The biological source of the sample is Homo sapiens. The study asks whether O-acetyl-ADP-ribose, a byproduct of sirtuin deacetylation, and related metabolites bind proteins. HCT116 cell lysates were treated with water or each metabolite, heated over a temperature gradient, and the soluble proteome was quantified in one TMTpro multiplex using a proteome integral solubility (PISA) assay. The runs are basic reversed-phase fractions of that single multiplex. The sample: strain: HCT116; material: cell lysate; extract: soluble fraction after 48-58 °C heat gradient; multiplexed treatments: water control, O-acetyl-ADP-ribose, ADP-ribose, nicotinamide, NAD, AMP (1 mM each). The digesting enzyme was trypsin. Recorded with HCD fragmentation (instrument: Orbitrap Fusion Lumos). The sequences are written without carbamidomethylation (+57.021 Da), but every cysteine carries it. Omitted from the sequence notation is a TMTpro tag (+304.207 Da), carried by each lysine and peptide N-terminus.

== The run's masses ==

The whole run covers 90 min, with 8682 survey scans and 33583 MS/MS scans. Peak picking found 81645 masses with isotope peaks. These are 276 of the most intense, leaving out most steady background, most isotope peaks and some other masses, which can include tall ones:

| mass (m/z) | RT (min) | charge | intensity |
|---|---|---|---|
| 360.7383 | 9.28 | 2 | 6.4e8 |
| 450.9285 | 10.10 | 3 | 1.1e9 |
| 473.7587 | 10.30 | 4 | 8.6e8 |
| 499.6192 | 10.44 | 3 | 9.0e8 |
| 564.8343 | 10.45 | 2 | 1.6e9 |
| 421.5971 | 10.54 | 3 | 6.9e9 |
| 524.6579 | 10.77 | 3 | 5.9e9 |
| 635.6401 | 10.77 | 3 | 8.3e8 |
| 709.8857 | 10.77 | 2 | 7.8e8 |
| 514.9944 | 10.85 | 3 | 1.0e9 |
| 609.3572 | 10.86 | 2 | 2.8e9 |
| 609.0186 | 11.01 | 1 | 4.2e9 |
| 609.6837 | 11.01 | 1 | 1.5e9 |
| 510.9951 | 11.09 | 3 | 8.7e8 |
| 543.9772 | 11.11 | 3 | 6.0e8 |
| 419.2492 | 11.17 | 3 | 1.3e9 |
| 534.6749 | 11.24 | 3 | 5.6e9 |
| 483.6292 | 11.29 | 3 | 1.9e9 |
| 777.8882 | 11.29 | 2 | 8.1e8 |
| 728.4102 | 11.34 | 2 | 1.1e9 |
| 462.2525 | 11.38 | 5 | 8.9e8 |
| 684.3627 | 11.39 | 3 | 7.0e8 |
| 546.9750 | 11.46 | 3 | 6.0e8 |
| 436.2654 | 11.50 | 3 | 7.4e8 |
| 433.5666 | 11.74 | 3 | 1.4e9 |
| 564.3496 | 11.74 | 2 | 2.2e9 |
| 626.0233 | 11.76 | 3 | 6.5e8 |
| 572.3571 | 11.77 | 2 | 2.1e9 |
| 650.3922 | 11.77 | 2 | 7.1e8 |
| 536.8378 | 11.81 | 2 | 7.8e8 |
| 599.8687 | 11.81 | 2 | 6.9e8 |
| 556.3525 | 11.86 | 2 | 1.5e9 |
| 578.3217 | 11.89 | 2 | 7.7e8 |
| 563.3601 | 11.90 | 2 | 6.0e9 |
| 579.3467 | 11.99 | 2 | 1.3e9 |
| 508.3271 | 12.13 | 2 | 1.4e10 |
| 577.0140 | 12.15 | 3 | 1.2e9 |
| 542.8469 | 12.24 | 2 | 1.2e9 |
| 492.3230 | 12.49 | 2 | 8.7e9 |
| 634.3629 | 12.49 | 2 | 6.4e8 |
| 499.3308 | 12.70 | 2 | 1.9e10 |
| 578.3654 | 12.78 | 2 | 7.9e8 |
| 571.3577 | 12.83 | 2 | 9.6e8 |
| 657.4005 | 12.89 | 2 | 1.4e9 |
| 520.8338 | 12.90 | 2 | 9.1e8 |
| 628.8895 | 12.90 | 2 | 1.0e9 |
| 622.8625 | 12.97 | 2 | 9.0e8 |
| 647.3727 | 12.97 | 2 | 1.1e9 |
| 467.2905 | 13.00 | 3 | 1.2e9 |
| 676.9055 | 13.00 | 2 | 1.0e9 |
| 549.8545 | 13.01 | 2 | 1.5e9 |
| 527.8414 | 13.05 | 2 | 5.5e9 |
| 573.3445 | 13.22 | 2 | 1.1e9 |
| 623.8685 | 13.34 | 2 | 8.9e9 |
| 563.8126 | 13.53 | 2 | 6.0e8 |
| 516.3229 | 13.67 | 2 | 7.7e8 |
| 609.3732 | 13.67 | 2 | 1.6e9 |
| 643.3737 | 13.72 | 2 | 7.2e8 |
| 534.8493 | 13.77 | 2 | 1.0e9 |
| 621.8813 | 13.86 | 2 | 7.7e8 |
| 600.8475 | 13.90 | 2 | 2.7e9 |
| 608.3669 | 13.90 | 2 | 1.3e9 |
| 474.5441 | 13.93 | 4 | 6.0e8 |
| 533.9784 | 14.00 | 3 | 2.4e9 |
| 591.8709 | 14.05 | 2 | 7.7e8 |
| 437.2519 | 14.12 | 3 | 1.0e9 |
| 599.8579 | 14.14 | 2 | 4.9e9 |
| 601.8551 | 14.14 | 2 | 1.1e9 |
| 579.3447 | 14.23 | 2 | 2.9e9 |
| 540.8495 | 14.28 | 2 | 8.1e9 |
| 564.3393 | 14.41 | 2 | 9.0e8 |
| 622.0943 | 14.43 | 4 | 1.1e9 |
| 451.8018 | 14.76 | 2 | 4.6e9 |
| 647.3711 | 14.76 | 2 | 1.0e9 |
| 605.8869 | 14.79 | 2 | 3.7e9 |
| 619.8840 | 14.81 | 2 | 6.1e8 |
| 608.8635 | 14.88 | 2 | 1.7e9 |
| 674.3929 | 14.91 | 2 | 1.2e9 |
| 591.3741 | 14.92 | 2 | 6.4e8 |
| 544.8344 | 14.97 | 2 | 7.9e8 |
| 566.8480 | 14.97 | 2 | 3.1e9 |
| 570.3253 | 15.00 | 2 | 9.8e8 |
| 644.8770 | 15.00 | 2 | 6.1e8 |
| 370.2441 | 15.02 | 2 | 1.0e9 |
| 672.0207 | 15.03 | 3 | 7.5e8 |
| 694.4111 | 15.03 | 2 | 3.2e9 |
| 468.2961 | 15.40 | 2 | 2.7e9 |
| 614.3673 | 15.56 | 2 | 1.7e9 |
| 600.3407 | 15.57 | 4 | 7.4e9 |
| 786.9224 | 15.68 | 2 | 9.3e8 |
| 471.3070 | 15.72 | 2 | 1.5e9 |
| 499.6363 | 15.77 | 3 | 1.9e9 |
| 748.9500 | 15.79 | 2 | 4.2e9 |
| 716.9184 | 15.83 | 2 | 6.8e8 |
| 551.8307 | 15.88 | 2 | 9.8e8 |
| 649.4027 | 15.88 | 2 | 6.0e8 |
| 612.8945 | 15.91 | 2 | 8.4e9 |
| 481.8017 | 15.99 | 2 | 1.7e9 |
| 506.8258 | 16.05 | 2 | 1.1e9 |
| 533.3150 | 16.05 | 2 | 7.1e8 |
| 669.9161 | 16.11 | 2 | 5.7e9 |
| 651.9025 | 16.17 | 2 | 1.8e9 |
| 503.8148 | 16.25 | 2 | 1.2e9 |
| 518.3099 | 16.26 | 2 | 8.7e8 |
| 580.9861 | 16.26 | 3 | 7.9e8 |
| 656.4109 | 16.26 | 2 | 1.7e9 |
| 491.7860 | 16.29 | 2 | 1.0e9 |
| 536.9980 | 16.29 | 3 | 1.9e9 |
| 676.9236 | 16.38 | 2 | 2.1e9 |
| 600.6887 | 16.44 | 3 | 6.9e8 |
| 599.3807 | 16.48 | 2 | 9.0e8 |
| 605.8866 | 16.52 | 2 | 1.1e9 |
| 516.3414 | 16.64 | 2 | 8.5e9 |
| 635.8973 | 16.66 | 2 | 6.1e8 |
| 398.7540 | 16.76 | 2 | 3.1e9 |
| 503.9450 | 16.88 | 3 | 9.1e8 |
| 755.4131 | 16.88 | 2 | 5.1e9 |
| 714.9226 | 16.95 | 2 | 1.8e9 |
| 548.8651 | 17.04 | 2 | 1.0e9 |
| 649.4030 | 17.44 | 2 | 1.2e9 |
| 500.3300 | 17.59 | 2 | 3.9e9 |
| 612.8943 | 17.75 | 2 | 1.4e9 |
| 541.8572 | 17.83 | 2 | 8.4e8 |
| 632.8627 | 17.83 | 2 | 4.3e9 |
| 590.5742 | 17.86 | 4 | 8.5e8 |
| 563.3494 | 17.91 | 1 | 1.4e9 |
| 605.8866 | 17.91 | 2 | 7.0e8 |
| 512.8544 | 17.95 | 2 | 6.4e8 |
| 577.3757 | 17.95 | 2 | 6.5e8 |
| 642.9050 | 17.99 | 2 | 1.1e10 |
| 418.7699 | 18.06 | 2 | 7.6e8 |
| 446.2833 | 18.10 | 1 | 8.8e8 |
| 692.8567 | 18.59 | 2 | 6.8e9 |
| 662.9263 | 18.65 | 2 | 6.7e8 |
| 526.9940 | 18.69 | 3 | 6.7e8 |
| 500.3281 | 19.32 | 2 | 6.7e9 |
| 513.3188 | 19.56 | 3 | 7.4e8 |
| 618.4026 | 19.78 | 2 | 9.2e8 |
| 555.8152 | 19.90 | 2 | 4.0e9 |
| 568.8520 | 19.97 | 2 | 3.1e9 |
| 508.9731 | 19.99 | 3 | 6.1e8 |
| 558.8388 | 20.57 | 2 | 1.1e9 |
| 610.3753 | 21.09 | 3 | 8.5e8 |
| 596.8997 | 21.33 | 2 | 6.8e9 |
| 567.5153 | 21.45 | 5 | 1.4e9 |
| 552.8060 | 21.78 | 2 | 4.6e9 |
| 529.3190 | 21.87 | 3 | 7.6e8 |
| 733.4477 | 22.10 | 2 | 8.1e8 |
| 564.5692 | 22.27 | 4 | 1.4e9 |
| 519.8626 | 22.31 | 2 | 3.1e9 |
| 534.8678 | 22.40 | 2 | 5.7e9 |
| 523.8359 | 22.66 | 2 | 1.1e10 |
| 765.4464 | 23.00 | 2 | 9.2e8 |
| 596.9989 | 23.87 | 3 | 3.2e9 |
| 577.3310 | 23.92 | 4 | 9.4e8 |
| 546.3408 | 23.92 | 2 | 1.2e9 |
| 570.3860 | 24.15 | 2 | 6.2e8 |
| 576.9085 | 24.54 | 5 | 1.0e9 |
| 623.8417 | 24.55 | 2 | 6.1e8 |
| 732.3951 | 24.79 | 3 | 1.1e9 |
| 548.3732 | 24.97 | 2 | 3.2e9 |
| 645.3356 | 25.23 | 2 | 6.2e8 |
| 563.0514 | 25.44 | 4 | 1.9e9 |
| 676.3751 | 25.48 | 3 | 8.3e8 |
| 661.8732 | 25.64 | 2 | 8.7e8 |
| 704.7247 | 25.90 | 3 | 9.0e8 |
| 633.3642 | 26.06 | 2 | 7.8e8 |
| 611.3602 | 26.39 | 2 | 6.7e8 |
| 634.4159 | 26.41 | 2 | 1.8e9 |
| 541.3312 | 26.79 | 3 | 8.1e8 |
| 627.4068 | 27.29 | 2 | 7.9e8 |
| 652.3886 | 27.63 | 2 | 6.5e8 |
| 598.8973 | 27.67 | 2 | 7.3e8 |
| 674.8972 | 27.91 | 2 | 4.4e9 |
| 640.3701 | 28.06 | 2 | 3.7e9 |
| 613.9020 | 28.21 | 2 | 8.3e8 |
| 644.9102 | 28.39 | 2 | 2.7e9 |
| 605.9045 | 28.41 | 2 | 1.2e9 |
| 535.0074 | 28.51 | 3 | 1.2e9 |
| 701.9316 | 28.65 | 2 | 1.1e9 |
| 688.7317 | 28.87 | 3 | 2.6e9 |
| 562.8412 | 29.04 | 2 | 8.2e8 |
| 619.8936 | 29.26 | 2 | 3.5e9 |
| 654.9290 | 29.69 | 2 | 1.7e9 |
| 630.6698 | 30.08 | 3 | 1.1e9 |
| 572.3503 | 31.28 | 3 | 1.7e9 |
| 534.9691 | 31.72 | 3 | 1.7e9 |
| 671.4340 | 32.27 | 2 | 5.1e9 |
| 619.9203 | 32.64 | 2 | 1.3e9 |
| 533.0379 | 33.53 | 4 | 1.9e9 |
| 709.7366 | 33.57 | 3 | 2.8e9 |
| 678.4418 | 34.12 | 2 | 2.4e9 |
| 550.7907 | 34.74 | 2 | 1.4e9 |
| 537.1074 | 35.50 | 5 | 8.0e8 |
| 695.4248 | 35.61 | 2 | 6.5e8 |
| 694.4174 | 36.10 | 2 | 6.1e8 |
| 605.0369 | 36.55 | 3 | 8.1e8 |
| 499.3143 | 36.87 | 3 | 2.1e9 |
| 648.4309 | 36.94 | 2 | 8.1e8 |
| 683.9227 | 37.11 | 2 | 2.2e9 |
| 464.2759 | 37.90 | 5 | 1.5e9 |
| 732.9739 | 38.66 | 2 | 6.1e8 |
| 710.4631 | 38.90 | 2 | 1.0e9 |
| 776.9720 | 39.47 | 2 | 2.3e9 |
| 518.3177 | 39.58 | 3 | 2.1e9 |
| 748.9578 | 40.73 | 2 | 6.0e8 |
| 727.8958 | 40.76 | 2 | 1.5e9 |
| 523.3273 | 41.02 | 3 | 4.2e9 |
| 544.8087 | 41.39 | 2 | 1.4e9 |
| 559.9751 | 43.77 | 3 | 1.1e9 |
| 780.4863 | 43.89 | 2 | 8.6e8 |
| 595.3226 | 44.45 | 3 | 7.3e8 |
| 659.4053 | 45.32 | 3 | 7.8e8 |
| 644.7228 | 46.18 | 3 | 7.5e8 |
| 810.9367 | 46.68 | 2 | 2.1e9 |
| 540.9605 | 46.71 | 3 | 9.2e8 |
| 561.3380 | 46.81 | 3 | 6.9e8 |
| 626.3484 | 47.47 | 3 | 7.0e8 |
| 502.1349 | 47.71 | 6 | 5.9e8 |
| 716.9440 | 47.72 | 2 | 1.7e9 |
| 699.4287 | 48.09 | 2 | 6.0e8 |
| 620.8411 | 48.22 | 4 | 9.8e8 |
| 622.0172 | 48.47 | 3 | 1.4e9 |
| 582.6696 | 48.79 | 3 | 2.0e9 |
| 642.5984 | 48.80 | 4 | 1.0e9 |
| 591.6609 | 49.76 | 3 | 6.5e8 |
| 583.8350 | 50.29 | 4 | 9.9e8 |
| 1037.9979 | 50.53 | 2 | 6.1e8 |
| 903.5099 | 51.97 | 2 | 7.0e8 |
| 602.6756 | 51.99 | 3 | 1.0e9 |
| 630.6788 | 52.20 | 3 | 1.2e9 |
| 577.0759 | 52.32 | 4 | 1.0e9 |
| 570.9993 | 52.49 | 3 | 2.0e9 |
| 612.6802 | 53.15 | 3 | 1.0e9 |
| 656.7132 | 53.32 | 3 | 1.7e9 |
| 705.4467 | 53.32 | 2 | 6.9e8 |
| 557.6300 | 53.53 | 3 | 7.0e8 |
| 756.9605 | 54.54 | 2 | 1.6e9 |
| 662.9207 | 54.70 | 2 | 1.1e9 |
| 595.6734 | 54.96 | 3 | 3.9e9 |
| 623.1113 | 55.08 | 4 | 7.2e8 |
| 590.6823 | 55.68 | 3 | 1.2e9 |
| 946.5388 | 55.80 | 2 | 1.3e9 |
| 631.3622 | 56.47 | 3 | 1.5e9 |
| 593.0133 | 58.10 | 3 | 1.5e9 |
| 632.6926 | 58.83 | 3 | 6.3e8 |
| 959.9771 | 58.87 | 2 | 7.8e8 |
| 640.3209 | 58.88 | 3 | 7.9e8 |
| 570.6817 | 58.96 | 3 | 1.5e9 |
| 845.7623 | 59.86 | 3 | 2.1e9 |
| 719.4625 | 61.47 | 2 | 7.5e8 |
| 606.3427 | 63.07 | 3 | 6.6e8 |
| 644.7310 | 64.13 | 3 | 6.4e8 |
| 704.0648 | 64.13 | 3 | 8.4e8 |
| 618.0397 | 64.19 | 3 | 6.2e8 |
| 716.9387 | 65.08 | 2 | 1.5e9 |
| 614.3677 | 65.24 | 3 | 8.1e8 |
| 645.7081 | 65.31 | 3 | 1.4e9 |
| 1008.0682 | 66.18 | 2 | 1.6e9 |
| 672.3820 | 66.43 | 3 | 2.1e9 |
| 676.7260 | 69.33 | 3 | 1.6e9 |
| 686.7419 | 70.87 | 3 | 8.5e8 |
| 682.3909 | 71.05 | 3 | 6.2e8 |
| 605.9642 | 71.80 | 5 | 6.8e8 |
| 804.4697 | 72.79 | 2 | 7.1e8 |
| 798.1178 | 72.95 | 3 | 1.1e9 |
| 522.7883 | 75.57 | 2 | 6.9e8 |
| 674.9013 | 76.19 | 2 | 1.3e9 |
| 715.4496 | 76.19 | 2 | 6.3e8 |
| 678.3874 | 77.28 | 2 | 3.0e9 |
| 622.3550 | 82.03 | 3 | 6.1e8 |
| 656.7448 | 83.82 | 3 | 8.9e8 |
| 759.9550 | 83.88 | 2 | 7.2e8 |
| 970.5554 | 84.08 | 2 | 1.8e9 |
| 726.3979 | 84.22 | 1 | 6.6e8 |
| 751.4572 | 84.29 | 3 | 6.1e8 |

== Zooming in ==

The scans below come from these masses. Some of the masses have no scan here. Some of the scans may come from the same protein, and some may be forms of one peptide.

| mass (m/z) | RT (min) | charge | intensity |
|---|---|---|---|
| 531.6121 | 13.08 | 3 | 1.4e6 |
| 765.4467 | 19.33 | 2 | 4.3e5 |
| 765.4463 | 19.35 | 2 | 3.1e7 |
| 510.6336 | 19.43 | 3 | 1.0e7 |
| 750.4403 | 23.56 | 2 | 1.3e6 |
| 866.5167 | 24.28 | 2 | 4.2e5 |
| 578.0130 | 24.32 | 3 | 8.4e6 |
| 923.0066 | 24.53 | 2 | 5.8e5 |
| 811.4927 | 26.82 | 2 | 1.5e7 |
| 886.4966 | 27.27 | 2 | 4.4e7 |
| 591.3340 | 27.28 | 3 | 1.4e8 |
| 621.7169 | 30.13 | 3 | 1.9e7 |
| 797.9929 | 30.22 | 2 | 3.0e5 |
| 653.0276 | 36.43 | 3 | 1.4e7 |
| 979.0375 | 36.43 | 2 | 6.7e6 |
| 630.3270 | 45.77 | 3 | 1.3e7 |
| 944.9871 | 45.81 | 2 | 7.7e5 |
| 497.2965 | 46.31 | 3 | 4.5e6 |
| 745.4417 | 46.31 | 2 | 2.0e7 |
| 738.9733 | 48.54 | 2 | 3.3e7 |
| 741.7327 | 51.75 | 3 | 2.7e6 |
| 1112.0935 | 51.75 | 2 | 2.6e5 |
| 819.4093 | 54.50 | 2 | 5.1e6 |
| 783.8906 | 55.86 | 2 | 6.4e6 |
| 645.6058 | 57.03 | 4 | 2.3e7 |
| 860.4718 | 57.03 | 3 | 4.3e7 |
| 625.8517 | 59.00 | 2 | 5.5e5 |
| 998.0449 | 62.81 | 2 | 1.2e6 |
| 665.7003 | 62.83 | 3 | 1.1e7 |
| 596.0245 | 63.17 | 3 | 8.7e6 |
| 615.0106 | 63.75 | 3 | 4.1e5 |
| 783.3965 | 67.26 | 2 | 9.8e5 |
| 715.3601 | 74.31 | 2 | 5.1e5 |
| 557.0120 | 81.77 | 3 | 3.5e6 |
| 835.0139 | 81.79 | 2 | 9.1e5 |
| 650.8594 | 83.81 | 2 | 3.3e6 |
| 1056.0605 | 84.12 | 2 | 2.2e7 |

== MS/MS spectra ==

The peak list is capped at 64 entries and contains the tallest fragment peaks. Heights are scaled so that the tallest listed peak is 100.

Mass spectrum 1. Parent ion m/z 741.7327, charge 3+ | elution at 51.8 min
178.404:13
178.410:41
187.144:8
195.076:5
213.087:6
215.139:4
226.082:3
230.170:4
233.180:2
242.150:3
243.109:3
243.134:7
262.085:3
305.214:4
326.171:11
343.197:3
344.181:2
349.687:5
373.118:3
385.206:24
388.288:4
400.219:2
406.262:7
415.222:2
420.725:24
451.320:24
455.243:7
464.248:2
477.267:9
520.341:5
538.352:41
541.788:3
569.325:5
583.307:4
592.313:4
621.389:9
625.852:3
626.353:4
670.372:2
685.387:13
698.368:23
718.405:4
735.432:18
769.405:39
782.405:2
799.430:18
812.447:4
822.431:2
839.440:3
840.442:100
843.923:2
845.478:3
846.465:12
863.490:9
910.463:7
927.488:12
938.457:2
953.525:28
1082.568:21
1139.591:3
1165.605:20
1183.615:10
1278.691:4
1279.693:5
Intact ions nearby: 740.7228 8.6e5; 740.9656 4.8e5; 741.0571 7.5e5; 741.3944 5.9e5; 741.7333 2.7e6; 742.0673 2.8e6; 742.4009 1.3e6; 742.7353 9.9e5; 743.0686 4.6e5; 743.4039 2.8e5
Likeliest peptide: TYEAALETIQNM[Oxidation]SK 99%
Peak labels: int. TI-28 (187.144), int. TI (215.139), int. IQ (242.150), int. QN (243.109), int. LE (243.134), int. NM[Oxidation] (262.085), cleaved tag (305.214), int. LET-18 (326.171), y3(2+) (343.197), int. LET (344.181), int. EAAL (385.206), y4(2+) (400.219), b1 (406.262), y1 (451.320), y5-18(2+) (455.243), y5(2+) (464.248), y2-18 (520.341), y2 (538.352), b2 (569.325), y3-64 (621.389), a3 (670.372), y3 (685.387), b3 (698.368), y4-64 (735.432), b4 (769.405), y4-17 (782.405), y4 (799.430), a5 (812.447), b5-18 (822.431), b5 (840.442), y5-64 (863.490), y5-17 (910.463), y5 (927.488), b6 (953.525), b7 (1082.568), b8-18 (1165.605), b8 (1183.615), b9-18 (1278.691), b9-18+i (1279.693)

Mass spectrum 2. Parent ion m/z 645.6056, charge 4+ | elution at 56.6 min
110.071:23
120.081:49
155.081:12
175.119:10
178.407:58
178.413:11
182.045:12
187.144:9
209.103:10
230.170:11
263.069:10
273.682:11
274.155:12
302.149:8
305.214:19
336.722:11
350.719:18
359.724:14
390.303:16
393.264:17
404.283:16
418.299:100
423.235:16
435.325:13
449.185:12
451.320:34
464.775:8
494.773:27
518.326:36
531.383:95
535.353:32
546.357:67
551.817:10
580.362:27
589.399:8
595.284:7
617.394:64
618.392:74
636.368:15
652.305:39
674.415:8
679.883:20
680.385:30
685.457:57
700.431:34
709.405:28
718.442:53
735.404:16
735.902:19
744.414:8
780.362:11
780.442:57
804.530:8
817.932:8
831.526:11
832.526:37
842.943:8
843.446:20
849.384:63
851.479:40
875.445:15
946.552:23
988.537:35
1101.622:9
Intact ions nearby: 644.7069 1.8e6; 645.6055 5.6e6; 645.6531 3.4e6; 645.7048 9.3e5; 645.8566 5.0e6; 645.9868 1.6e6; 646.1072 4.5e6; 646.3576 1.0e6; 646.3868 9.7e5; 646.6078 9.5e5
Likeliest peptide: LQATLDM[Oxidation]QSGIIHAAEEK 99%
Peak labels: immonium H (110.071), int. HA (209.103), int. DM[Oxidation] (263.069), cleaved tag (305.214), a1 (390.303), b1 (418.299), y1 (451.320), y6(2+) (494.773), b2 (546.357), y2 (580.362), a3 (589.399), b3 (617.394), y9(2+) (636.368), y10(2+) (679.883), y10(2+)+i (680.385), b4-18 (700.431), y3 (709.405), b4 (718.442), y11-17(2+) (735.404), y11-17(2+)+i (735.902), y4 (780.442), b5 (831.526), y5 (851.479), b6 (946.552), y6 (988.537), y7 (1101.622)

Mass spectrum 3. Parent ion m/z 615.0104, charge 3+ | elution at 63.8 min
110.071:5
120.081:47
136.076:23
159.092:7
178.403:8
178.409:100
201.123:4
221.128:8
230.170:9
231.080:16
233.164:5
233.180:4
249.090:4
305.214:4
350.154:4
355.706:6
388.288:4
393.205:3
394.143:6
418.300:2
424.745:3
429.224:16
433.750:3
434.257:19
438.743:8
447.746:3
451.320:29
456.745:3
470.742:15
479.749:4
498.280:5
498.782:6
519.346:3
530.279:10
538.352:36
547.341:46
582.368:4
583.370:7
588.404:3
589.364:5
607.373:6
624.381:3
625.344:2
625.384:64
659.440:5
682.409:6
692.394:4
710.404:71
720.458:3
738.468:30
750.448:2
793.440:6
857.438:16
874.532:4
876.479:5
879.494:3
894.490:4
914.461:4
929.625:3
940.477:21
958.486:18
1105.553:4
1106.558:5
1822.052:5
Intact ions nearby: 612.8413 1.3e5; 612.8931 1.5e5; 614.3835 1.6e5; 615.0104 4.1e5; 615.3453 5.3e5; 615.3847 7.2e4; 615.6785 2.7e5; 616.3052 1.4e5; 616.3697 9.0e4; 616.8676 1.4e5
Likeliest peptide: EIYM[Oxidation]TFLSSK 99%
Peak labels: immonium F (120.081), immonium Y (136.076), int. LS (201.123), int. M[Oxidation]T-18 (231.080), int. M[Oxidation]T (249.090), cleaved tag (305.214), b1 (434.257), y1 (451.320), a2 (519.346), y2 (538.352), b2 (547.341), y3-18 (607.373), y3 (625.384), a3 (682.409), b3-18 (692.394), b3 (710.404), y4-18 (720.458), y4 (738.468), b4-64 (793.440), b4 (857.438), b5-64 (894.490), b5-18 (940.477), b5 (958.486), b6 (1105.553), b6+i (1106.558)

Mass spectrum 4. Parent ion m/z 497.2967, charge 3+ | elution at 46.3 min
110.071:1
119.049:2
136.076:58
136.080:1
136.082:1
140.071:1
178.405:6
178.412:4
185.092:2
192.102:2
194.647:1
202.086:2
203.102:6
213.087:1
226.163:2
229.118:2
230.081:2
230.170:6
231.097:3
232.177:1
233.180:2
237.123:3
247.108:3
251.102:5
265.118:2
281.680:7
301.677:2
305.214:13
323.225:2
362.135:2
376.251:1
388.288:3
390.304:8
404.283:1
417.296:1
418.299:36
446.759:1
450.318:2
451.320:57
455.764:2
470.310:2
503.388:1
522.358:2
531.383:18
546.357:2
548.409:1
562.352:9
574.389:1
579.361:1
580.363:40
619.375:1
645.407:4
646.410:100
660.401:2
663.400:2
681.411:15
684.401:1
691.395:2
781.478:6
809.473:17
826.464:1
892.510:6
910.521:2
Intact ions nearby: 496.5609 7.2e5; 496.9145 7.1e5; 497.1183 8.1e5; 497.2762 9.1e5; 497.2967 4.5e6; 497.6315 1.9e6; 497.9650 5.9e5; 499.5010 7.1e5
Likeliest peptide: LLDYTEK 99%
Peak labels: immonium Y (136.076), int. TE-28 (203.102), int. TE-18 (213.087), y1(2+) (226.163), int. LD (229.118), int. TE (231.097), int. YT-28 (237.123), int. YT-18 (247.108), int. YT (265.118), y2-18(2+) (281.680), cleaved tag (305.214), a1 (390.304), b1 (418.299), y1 (451.320), a2 (503.388), b2 (531.383), y2-18 (562.352), y2 (580.363), b3 (646.410), y3-18 (663.400), y3 (681.411), a4 (781.478), b4 (809.473), y4-18 (826.464), b5-18 (892.510), b5 (910.521)

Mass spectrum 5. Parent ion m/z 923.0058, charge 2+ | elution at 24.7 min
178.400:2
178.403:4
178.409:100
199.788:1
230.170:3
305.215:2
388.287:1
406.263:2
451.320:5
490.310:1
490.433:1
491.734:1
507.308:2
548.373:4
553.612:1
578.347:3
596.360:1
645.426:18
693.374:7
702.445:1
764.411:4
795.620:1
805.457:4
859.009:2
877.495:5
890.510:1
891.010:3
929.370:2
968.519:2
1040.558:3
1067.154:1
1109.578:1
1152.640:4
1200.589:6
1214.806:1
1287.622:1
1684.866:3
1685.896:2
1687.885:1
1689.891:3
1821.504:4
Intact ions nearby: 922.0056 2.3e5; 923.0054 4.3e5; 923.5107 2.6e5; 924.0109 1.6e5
Likeliest peptide: TTAN[Deamidated]AIYCPPK 99%
Peak labels: cleaved tag (305.215), b1 (406.263), y1 (451.320), b2 (507.308), y2 (548.373), b3 (578.347), y3 (645.426), b4 (693.374), b5 (764.411), y4 (805.457), b6 (877.495), y5 (968.519), b7 (1040.558), y7 (1152.640), b8 (1200.589)

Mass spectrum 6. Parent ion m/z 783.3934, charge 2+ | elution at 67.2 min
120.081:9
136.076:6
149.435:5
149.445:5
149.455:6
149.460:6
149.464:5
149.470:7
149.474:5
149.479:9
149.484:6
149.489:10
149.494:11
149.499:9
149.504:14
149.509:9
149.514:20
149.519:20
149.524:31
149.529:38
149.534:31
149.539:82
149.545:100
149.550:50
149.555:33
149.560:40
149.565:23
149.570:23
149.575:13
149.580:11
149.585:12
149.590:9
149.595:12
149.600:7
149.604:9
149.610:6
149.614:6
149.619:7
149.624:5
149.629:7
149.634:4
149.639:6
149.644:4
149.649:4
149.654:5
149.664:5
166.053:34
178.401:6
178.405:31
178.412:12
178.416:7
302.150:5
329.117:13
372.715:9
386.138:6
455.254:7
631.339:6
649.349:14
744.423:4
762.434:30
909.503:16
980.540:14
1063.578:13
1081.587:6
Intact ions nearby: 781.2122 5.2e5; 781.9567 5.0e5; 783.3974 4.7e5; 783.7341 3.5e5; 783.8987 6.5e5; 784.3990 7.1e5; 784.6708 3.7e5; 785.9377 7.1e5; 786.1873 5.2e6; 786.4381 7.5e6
Likeliest peptide: DGATLFATVGYM[Oxidation] 99%
Peak labels: immonium F (120.081), immonium Y (136.076), y1 (166.053), y2 (329.117), y3 (386.138), b4-18 (631.339), b4 (649.349), b5-18 (744.423), b5 (762.434), b6 (909.503), b7 (980.540), b8-18 (1063.578), b8 (1081.587)

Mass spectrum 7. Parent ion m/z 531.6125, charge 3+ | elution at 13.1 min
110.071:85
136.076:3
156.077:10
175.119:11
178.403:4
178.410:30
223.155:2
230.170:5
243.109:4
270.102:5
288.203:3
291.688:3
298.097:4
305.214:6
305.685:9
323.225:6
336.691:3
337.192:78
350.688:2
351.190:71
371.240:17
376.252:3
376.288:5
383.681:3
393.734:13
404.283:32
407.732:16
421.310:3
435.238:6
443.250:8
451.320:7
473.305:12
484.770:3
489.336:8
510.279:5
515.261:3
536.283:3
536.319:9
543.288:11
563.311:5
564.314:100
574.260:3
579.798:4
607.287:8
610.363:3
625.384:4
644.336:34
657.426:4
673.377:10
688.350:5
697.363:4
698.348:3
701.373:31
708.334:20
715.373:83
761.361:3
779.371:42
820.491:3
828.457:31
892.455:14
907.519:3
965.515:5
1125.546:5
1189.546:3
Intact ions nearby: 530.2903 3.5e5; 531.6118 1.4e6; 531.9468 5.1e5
Likeliest peptide: VCHLATGDM[Oxidation]LR 99%
Peak labels: immonium H (110.071), y1 (175.119), int. CH-28 (270.102), y2 (288.203), int. CH (298.097), cleaved tag (305.214), b3(2+) (351.190), y3-64 (371.240), a1 (376.288), b1 (404.283), b4(2+) (407.732), y3 (435.238), b5(2+) (443.250), b6-18(2+) (484.770), p-64(3+) (510.279), y9(2+) (515.261), a2 (536.319), y5-64 (543.288), b2 (564.314), b8(2+) (579.798), y5 (607.287), y6-64 (644.336), a3 (673.377), b3 (701.373), y6 (708.334), y7-64 (715.373), y7-18 (761.361), y7 (779.371), y8-64 (828.457), y8 (892.455), y9-64 (965.515), y10-64 (1125.546), y10 (1189.546)

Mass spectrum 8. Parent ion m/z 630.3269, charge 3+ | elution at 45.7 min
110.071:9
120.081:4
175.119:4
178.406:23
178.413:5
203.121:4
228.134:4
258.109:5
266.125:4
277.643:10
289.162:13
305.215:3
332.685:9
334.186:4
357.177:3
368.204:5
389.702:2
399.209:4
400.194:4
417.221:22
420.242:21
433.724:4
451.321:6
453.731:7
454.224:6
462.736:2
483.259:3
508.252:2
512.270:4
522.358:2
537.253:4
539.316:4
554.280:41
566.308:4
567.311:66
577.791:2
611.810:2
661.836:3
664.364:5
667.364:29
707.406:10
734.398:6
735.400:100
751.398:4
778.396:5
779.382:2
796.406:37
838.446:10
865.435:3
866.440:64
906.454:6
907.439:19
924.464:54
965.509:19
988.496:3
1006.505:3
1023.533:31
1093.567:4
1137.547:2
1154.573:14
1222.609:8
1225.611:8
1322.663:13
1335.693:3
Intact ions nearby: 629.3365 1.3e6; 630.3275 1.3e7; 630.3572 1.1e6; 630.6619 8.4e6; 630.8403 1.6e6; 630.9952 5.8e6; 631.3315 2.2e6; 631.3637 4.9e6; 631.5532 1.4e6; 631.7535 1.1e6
Likeliest peptide: DFPAMVQELHQGGR 99%
Peak labels: immonium H (110.071), immonium F (120.081), y1 (175.119), int. VQ (228.134), int. QE (258.109), int. HQ (266.125), y5(2+) (277.643), y3 (289.162), cleaved tag (305.215), y6(2+) (334.186), int. VQE (357.177), y7-18(2+) (389.702), y4-18 (399.209), y4-17 (400.194), y4 (417.221), b1 (420.242), y8-18(2+) (453.731), y8-17(2+) (454.224), y8(2+) (462.736), int. QELH (508.252), y9(2+) (512.270), y5-17 (537.253), a2 (539.316), y5 (554.280), b2 (567.311), y10(2+) (577.791), y12(2+) (661.836), b3 (664.364), y6 (667.364), a4 (707.406), b4 (735.400), y7-18 (778.396), y7-17 (779.382), y7 (796.406), a5 (838.446), b5 (866.440), y8-18 (906.454), y8-17 (907.439), y8 (924.464), b6 (965.509), y9-17 (1006.505), y9 (1023.533), b7 (1093.567), y10-17 (1137.547), y10 (1154.573), b8 (1222.609), y11 (1225.611), y12 (1322.663), b9 (1335.693)

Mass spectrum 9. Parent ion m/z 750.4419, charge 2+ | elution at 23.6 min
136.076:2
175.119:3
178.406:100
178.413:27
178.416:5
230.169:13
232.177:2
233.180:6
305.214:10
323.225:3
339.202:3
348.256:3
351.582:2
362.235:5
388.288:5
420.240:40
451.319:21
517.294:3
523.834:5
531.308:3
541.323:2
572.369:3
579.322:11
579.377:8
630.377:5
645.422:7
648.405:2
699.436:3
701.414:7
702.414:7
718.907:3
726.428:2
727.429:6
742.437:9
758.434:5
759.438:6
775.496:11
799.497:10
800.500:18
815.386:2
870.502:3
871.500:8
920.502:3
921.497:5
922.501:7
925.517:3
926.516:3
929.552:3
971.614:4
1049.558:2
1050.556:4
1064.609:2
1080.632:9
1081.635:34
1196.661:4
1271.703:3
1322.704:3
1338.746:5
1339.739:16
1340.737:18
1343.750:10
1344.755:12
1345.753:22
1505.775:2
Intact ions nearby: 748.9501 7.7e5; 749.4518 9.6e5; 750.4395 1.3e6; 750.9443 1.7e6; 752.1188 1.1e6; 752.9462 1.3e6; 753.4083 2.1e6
Likeliest peptide: DPLQYQK 99%
Peak labels: immonium Y (136.076), cleaved tag (305.214), b1 (420.240), y1 (451.319), b2 (517.294), y2 (579.377), b3 (630.377), y3 (742.437), b4 (758.434), y4 (870.502), b5 (921.497), b6 (1049.558), y6 (1080.632)

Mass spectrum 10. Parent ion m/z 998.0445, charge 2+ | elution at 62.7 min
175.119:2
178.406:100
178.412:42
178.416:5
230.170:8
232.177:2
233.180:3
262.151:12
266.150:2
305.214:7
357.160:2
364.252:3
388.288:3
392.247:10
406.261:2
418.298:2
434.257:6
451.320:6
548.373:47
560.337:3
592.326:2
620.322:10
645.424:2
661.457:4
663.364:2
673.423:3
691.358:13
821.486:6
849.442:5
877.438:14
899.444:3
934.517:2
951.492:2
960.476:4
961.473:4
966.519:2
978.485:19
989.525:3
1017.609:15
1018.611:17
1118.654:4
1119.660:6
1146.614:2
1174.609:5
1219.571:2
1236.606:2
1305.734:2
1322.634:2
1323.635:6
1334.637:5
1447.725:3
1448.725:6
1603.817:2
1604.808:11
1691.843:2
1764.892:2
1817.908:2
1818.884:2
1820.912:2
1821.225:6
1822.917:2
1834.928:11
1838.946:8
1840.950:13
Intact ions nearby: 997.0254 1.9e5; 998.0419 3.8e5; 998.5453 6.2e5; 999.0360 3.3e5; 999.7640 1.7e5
Likeliest peptide: EGEAWTPVCLPK 99%
Peak labels: cleaved tag (305.214), int. PVC (357.160), a1 (406.261), b1 (434.257), y1 (451.320), y2 (548.373), a3 (592.326), b3 (620.322), y3 (661.457), a4 (663.364), b4 (691.358), y4 (821.486), a5 (849.442), b5 (877.438), b6-18 (960.476), b6-18+i (961.473), b6 (978.485), p-17(2+) (989.525), y6 (1017.609), y6+i (1018.611), y7 (1118.654), a8 (1146.614), b8 (1174.609), b9 (1334.637), b10 (1447.725)

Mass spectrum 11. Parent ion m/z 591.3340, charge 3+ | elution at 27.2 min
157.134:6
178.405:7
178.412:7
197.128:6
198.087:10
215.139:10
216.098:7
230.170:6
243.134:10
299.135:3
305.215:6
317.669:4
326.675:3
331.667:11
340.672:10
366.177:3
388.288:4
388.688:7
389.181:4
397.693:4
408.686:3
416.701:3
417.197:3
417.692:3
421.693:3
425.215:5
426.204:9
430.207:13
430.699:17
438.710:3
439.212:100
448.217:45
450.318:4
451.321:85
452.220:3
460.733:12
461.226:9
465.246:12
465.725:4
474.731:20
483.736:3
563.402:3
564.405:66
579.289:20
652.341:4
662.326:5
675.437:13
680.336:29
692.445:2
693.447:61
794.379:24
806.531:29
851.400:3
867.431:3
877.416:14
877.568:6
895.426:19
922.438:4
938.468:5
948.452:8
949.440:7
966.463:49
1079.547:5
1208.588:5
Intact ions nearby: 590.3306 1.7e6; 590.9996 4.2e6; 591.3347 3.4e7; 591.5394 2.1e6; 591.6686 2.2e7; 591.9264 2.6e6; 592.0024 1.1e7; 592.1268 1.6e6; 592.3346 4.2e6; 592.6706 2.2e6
Likeliest peptide: CNTNTAIELK 99%
Peak labels: int. NT-18 (198.087), int. IE-28 (215.139), int. NT (216.098), int. IE (243.134), cleaved tag (305.215), y1 (451.321), b1 (465.246), y2 (564.405), b2 (579.289), a3 (652.341), b3-18 (662.326), y3-18 (675.437), b3 (680.336), y3 (693.447), b4 (794.379), y4 (806.531), a5 (867.431), b5-18 (877.416), y5 (877.568), b5 (895.426), a6 (938.468), b6-18 (948.452), b6-17 (949.440), b6 (966.463), b7 (1079.547), b8 (1208.588)

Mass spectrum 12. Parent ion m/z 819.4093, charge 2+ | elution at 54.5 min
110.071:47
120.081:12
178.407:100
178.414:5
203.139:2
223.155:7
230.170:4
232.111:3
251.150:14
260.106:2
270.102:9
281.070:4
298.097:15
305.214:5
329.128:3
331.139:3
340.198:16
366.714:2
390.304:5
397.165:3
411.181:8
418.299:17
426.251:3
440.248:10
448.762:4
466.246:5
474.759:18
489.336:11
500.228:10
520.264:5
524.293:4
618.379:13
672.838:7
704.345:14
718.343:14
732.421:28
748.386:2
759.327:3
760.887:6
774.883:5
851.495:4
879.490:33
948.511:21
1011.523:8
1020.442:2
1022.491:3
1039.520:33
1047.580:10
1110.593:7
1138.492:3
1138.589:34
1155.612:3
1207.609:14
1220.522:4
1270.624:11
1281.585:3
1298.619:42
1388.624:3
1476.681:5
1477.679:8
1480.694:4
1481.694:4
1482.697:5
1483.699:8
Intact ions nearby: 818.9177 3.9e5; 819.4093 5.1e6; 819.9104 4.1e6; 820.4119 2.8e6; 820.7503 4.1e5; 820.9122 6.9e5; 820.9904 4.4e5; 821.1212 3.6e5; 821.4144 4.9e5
Likeliest peptide: LAENFCVCHLA 99%
Peak labels: immonium H (110.071), immonium F (120.081), y2 (203.139), int. HL-28 (223.155), int. CV-28 (232.111), int. HL (251.150), int. CV (260.106), int. CH-28 (270.102), int. CH (298.097), cleaved tag (305.214), y3 (340.198), a1 (390.304), int. VCH (397.165), int. CHL (411.181), b1 (418.299), b2 (489.336), y4 (500.228), b3 (618.379), b9(2+) (718.343), b4 (732.421), y6 (759.327), b10(2+) (774.883), a5 (851.495), b5 (879.490), a6 (1011.523), y8 (1020.442), b6-17 (1022.491), b6 (1039.520), a7 (1110.593), b7 (1138.589), y10 (1220.522), a8 (1270.624), b8-17 (1281.585), b8 (1298.619)

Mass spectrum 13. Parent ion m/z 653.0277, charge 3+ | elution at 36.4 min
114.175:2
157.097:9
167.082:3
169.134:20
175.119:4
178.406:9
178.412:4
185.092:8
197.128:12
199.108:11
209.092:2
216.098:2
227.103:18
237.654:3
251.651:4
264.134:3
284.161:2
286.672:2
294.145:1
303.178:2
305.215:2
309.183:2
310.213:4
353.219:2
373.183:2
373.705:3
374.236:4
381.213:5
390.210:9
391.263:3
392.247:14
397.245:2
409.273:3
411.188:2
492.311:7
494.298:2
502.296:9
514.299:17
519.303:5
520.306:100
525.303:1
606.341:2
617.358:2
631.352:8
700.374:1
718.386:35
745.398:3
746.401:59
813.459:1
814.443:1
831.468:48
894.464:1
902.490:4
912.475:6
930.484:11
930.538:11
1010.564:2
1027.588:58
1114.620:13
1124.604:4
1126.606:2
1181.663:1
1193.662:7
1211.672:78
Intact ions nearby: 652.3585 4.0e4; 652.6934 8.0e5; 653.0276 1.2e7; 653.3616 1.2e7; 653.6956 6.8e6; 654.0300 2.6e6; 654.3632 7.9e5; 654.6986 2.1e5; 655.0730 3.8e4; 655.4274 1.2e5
Likeliest peptide: SQPEPSPVLSQLSQR 99%
Peak labels: int. PS-28 (157.097), int. PS-18 (167.082), int. PV-28 (169.134), y1 (175.119), int. PS (185.092), int. PV (197.128), int. PE-28 (199.108), int. PE-18 (209.092), int. SQ (216.098), int. PE (227.103), int. SPV (284.161), y2 (303.178), cleaved tag (305.215), int. PVL (310.213), y3-17 (373.183), int. PSPV (381.213), y3 (390.210), b1 (392.247), int. SPVL (397.245), int. PEPS (411.188), a2 (492.311), int. PSPVL (494.298), b2-18 (502.296), y9(2+) (514.299), b2 (520.306), int. PVLSQ (525.303), y11(2+) (606.341), b3 (617.358), y5 (631.352), y6-18 (700.374), y6 (718.386), b4 (746.401), y7-18 (813.459), y7-17 (814.443), y7 (831.468), a6 (902.490), b6-18 (912.475), b6 (930.484), y8 (930.538), y9-17 (1010.564), y9 (1027.588), y10 (1114.620), b8 (1126.606), y11-18 (1193.662), y11 (1211.672)

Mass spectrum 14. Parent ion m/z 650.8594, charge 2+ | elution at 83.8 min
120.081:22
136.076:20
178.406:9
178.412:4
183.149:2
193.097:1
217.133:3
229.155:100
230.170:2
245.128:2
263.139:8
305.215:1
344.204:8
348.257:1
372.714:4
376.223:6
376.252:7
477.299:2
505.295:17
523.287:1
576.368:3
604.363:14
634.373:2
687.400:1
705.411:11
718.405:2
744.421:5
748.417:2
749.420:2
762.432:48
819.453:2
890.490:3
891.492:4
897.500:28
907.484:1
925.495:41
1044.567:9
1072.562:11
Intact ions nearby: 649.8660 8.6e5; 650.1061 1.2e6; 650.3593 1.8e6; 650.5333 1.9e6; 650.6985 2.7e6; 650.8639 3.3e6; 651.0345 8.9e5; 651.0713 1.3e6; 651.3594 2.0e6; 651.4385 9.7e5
Likeliest peptide: AEVTGYFPL 99%
Peak labels: immonium F (120.081), immonium Y (136.076), int. FP-28 (217.133), y2 (229.155), int. FP (245.128), cleaved tag (305.215), a1 (348.257), y3 (376.223), b1 (376.252), a2 (477.299), b2 (505.295), a3 (576.368), b3 (604.363), b4-18 (687.400), b4 (705.411), b5-18 (744.421), b5 (762.432), a6 (897.500), b6-18 (907.484), b6 (925.495), a7 (1044.567), b7 (1072.562)

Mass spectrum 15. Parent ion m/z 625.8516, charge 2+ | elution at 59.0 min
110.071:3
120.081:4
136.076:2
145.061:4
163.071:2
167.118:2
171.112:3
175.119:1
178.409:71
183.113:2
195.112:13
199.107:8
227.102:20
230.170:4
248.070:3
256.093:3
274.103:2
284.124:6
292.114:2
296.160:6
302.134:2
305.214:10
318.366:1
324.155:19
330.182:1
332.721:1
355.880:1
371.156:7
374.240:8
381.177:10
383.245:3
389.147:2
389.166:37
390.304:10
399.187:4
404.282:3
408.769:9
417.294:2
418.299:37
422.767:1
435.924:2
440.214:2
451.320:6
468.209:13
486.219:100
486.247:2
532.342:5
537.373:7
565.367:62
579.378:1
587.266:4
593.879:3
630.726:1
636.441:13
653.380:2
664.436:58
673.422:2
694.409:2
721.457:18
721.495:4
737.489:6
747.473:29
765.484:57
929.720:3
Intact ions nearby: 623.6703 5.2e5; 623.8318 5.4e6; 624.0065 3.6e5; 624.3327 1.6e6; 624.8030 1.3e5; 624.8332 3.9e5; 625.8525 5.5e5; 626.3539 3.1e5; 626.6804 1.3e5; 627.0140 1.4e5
Likeliest peptide: LFVTPPEGS 99%
Peak labels: immonium F (120.081), y2-18 (145.061), y2 (163.071), int. PP-28 (167.118), int. TP-28 (171.112), int. PP (195.112), int. TP (199.107), int. PE (227.102), y3-18 (274.103), int. PEG (284.124), y3 (292.114), int. TPP (296.160), cleaved tag (305.214), int. PPE (324.155), y4-18 (371.156), int. PPEG (381.177), y4 (389.166), a1 (390.304), b1 (418.299), y5-18 (468.209), y5 (486.219), a2 (537.373), b2 (565.367), y6 (587.266), a3 (636.441), b3 (664.436), a4 (737.489), b4-18 (747.473), b4 (765.484)

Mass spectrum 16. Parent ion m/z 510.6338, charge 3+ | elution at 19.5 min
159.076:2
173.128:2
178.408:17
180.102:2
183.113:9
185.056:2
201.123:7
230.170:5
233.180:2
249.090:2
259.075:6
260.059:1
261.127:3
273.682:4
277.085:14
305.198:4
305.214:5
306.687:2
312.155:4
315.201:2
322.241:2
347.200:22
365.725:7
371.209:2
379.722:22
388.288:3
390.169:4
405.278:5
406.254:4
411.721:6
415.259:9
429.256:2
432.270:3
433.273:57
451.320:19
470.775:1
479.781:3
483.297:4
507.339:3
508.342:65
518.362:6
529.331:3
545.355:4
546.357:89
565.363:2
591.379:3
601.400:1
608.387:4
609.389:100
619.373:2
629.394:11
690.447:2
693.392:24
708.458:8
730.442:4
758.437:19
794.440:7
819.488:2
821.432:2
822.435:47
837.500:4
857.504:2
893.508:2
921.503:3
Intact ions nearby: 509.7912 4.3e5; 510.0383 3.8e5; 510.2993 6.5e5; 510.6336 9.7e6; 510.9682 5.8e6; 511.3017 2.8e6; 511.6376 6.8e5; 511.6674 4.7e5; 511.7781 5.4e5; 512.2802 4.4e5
Likeliest peptide: QLM[Oxidation]EVTGK 99%
Peak labels: int. TG (159.076), int. VT-28 (173.128), int. VT-18 (183.113), int. VT (201.123), int. M[Oxidation]E-28 (249.090), int. M[Oxidation]E-18 (259.075), int. LM[Oxidation] (261.127), int. M[Oxidation]E (277.085), y3(2+) (305.198), cleaved tag (305.214), int. LM[Oxidation]E (390.169), a1 (405.278), b1 (433.273), y1 (451.320), y2 (508.342), a2 (518.362), b2-17 (529.331), b2 (546.357), y3-18 (591.379), y3 (609.389), b3-64 (629.394), y4-18 (690.447), b3 (693.392), y4 (708.458), b4-64 (758.437), a4 (794.440), y5-18 (819.488), b4 (822.435), y5 (837.500), b5-64 (857.504), a5 (893.508), b5 (921.503)

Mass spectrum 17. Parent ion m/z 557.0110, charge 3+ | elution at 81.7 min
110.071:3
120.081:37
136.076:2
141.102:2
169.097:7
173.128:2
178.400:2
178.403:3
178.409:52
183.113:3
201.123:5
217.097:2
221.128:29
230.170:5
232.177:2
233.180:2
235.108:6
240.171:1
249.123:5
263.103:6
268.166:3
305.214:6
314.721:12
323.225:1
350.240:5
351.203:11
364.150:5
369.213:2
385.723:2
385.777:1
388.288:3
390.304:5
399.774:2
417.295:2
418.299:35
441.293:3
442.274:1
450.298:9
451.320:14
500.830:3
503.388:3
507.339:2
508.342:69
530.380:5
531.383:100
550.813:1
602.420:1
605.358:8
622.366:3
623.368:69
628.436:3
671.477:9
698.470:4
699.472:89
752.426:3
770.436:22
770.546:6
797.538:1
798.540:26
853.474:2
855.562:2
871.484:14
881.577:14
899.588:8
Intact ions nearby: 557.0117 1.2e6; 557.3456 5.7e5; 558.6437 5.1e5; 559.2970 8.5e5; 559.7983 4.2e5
Likeliest peptide: LLPAVTFDGK 99%
Peak labels: immonium F (120.081), int. PA-28 (141.102), int. PA (169.097), int. VT-28 (173.128), int. VT-18 (183.113), int. VT (201.123), int. TF-28 (221.128), int. FD-28 (235.108), int. TF (249.123), int. FD (263.103), int. PAV (268.166), cleaved tag (305.214), int. TFD (364.150), int. PAVT (369.213), y4(2+) (385.723), a1 (390.304), b1 (418.299), y1 (451.320), a2 (503.388), y2 (508.342), b2 (531.383), y3-18 (605.358), y3 (623.368), b3 (628.436), a4 (671.477), b4 (699.472), y4-18 (752.426), y4 (770.436), a5 (770.546), b5 (798.540), y5-18 (853.474), y5 (871.484), b6-18 (881.577), b6 (899.588)

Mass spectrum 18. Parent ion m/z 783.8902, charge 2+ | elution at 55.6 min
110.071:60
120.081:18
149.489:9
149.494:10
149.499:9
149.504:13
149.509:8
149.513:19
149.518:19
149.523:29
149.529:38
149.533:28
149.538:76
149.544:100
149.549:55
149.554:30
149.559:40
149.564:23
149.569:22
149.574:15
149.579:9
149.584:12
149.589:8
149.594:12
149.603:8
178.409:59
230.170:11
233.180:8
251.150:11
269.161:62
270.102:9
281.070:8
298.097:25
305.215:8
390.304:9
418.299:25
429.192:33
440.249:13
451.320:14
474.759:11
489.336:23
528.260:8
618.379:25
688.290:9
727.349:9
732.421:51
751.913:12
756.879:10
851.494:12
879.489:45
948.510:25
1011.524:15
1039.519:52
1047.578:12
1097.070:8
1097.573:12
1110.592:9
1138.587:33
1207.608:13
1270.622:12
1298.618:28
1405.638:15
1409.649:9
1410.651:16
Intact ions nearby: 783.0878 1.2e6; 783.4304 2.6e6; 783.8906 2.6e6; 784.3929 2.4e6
Against scan 12, this peptide measures about 71.04 Da lighter. The peaks in common include scan 12's b1, b2, b3, b4, b5, b6, b7 and b8. Moved by the same mass: that scan's y3 to 269.161 (y2 here), y4 to 429.192 (y3 here), y6 to 688.290 (y5 here).
Likeliest peptide: LAENFCVCHL 99%
Peak labels: immonium H (110.071), immonium F (120.081), y2-18 (251.150), y2 (269.161), cleaved tag (305.215), a1 (390.304), b1 (418.299), y3 (429.192), b2 (489.336), y4 (528.260), b3 (618.379), y5 (688.290), b4 (732.421), a5 (851.494), b5 (879.489), a6 (1011.524), b6 (1039.519), a7 (1110.592), b7 (1138.587), a8 (1270.622), b8 (1298.618)

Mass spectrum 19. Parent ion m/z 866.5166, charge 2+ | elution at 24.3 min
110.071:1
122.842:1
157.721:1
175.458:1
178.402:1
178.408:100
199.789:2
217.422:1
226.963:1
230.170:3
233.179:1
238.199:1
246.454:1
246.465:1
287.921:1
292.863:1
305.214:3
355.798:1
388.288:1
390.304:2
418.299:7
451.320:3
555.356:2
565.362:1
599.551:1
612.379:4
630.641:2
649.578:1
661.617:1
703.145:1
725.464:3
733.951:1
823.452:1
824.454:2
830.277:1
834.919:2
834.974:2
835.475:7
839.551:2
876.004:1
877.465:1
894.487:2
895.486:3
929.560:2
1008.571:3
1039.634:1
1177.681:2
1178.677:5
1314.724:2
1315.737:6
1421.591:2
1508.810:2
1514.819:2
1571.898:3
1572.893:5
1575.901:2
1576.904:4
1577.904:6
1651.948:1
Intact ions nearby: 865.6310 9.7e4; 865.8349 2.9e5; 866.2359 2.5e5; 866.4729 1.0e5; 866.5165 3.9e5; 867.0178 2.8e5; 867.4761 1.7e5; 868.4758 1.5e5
Likeliest peptide: IHGIIAEENK 90%
Peak labels: immonium H (110.071), cleaved tag (305.214), a1 (390.304), b1 (418.299), y1 (451.320), b2 (555.356), y2 (565.362), b3 (612.379), b4 (725.464), y4 (823.452), y5-17 (877.465), y5 (894.487), y8 (1177.681), y9 (1314.724)

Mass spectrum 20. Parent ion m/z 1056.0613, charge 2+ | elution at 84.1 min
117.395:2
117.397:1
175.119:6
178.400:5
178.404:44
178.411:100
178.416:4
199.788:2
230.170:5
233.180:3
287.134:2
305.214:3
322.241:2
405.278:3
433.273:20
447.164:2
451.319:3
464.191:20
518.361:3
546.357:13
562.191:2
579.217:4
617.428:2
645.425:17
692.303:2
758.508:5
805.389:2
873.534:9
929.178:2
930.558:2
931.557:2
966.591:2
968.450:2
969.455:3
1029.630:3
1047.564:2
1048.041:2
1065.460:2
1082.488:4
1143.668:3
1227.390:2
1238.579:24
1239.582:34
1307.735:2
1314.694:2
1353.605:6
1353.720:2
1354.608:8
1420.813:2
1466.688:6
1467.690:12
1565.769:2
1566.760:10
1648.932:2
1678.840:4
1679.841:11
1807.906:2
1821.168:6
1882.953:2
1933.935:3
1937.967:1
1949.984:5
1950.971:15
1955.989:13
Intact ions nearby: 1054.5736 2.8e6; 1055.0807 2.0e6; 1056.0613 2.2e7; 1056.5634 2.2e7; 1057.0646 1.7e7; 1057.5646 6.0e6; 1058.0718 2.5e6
Likeliest peptide: QLVIDGVNYLIDCER 99%
Peak labels: y1 (175.119), y2-17 (287.134), cleaved tag (305.214), a1 (405.278), b1 (433.273), y3-17 (447.164), y3 (464.191), a2 (518.361), b2 (546.357), y4-17 (562.191), y4 (579.217), a3 (617.428), b3 (645.425), y5 (692.303), b4 (758.508), y6 (805.389), b5 (873.534), b6 (930.558), b6+i (931.557), y7 (968.450), b7 (1029.630), y8-17 (1065.460), y8 (1082.488), b8 (1143.668), y10 (1238.579), y10+i (1239.582), y11 (1353.605), y11+i (1354.608), y12 (1466.688), y13 (1565.769), y14 (1678.840)

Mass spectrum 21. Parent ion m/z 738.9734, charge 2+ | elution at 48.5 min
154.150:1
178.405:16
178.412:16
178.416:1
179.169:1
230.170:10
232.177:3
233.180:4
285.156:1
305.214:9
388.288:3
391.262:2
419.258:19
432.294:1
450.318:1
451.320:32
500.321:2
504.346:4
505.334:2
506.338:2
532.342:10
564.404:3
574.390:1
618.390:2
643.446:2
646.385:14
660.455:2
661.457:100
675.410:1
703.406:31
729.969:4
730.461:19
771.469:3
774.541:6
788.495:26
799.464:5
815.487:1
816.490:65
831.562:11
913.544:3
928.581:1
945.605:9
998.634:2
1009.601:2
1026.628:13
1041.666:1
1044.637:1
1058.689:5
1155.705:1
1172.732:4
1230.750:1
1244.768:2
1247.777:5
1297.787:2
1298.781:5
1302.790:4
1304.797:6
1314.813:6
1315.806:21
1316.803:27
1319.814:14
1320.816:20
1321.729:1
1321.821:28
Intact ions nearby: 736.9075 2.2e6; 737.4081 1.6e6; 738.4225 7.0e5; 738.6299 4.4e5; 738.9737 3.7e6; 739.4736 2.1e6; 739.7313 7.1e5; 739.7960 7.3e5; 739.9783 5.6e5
Likeliest peptide: NLNGLPIK 99%
Peak labels: int. LNG (285.156), cleaved tag (305.214), a1 (391.262), b1 (419.258), y1 (451.320), a2 (504.346), b2 (532.342), y2 (564.404), a3 (618.390), y3-18 (643.446), b3 (646.385), y3 (661.457), a4 (675.410), b4 (703.406), p-18(2+) (729.969), p-17(2+) (730.461), y4 (774.541), a5 (788.495), b5-17 (799.464), b5 (816.490), y5 (831.562), b6 (913.544), y6-17 (928.581), y6 (945.605), a7 (998.634), b7-17 (1009.601), b7 (1026.628), y7-17 (1041.666), y7 (1058.689)

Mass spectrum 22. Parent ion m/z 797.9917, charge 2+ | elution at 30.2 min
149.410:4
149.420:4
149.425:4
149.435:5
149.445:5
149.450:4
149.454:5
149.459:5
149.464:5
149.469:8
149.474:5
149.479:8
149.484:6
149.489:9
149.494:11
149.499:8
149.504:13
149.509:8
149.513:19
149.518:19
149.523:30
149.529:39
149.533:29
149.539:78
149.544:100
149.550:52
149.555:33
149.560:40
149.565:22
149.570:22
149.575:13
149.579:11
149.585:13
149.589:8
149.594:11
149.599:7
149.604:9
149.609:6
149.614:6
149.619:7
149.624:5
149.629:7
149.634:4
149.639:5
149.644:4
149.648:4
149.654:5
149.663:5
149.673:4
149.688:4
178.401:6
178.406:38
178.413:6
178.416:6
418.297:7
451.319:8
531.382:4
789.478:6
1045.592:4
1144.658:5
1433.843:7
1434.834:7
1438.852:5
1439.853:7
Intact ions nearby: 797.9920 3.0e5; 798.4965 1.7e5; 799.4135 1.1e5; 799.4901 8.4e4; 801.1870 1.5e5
Likeliest peptide: LLSNQNAVK 35%
Peak labels: b1 (418.297), y1 (451.319), b2 (531.382), p-17(2+) (789.478), b7 (1045.592), b8 (1144.658)

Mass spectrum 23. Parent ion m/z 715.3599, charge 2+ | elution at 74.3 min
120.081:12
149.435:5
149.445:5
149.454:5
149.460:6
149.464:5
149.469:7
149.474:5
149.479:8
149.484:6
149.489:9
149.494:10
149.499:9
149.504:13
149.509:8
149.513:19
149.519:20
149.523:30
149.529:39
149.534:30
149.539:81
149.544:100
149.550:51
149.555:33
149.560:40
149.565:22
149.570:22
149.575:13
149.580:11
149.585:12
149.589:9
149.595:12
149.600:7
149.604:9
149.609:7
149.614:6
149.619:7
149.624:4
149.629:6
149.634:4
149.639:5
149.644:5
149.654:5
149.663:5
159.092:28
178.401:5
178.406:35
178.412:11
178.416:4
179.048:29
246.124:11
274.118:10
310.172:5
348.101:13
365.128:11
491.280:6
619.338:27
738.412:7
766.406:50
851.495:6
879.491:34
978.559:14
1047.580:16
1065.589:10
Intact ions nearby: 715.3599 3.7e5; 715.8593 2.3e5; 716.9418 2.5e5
Likeliest peptide: GEQFLVSWC 99%
Peak labels: immonium F (120.081), immonium W (159.092), y1 (179.048), y2 (365.128), b2 (491.280), b3 (619.338), a4 (738.412), b4 (766.406), a5 (851.495), b5 (879.491), b6 (978.559), b7-18 (1047.580), b7 (1065.589)

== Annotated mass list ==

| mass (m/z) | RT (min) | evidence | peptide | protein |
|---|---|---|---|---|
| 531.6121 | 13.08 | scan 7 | VCHLATGDM[Oxidation]LR | AK2 |
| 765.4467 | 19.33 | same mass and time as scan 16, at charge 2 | QLM[Oxidation]EVTGK | UBAP2 |
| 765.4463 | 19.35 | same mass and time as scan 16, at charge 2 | QLM[Oxidation]EVTGK | UBAP2 |
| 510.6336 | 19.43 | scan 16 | QLM[Oxidation]EVTGK | UBAP2 |
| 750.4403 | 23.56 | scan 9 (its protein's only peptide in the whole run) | DPLQYQK | RMI1 (rests on one peptide) |
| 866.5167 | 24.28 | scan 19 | IHGIIAEENK | TBC1D9B |
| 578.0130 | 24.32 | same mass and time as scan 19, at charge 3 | IHGIIAEENK | TBC1D9B |
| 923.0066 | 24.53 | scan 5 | TTAN[Deamidated]AIYCPPK | PSMD11 |
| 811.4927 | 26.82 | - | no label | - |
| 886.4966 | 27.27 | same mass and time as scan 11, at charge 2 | CNTNTAIELK | HAT1 |
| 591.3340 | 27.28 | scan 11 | CNTNTAIELK | HAT1 |
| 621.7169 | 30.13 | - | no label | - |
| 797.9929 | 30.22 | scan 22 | LLSNQNAVK (only a guess) | DLGAP5, if the peptide is right |
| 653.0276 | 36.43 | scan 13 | SQPEPSPVLSQLSQR | UBAP2 |
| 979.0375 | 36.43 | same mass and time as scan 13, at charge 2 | SQPEPSPVLSQLSQR | UBAP2 |
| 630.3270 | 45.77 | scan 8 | DFPAMVQELHQGGR | GAA |
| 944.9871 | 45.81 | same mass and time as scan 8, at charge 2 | DFPAMVQELHQGGR | GAA |
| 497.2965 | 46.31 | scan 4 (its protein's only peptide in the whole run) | LLDYTEK | VRK1 (rests on one peptide) |
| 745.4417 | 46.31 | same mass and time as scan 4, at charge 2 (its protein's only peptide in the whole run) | LLDYTEK | VRK1 (rests on one peptide) |
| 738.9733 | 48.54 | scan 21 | NLNGLPIK | DLGAP5 |
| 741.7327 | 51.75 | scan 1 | TYEAALETIQNM[Oxidation]SK | PSMD11 |
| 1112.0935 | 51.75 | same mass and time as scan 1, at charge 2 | TYEAALETIQNM[Oxidation]SK | PSMD11 |
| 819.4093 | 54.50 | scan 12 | LAENFCVCHLA | AK2 |
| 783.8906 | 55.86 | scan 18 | LAENFCVCHL | AK2 |
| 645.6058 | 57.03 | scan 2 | LQATLDM[Oxidation]QSGIIHAAEEK | PSMD11 |
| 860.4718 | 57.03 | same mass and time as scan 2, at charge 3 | LQATLDM[Oxidation]QSGIIHAAEEK | PSMD11 |
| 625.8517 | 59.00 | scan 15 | LFVTPPEGS | MAP7 |
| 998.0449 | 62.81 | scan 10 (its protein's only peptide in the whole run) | EGEAWTPVCLPK | MON1A (rests on one peptide) |
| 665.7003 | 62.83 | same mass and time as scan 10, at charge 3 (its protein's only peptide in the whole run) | EGEAWTPVCLPK | MON1A (rests on one peptide) |
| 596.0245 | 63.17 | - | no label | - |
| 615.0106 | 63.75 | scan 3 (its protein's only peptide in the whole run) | EIYM[Oxidation]TFLSSK | RGS10 (rests on one peptide) |
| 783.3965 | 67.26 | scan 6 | DGATLFATVGYM[Oxidation] | HAT1 |
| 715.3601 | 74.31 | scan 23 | GEQFLVSWC | GAA |
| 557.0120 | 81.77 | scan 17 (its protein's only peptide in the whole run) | LLPAVTFDGK | UAP1L1 (rests on one peptide) |
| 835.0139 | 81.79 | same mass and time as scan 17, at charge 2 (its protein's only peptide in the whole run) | LLPAVTFDGK | UAP1L1 (rests on one peptide) |
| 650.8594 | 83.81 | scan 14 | AEVTGYFPL | GAA |
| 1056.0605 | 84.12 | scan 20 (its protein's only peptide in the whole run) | QLVIDGVNYLIDCER | CKMT1A (rests on one peptide) |

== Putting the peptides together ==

- Scans 1, 2 and 5: 3 peptides of 26S proteasome non-ATPase regulatory subunit 11 (PSMD11, O00231). These scans cover residues 195-223 and 396-409 of its 422 residues.
- Scans 6 and 11: 2 peptides of Histone acetyltransferase type B catalytic subunit (HAT1, O14929). These scans cover residues 27-36 and 211-222 of its 419 residues.
- Scans 7, 12 and 18: 3 peptides of Adenylate kinase 2, mitochondrial (AK2, P54819). These scans cover residues 35-51 of its 239 residues.
- Scans 8, 14 and 23: 3 peptides of Lysosomal alpha-glucosidase (GAA, P10253). These scans cover residues 423-436, 761-769 and 944-952 of its 952 residues.
- Scans 13 and 16: 2 peptides of Ubiquitin-associated protein 2 (UBAP2, Q5T6F2). These scans cover residues 59-66 and 427-441 of its 1119 residues.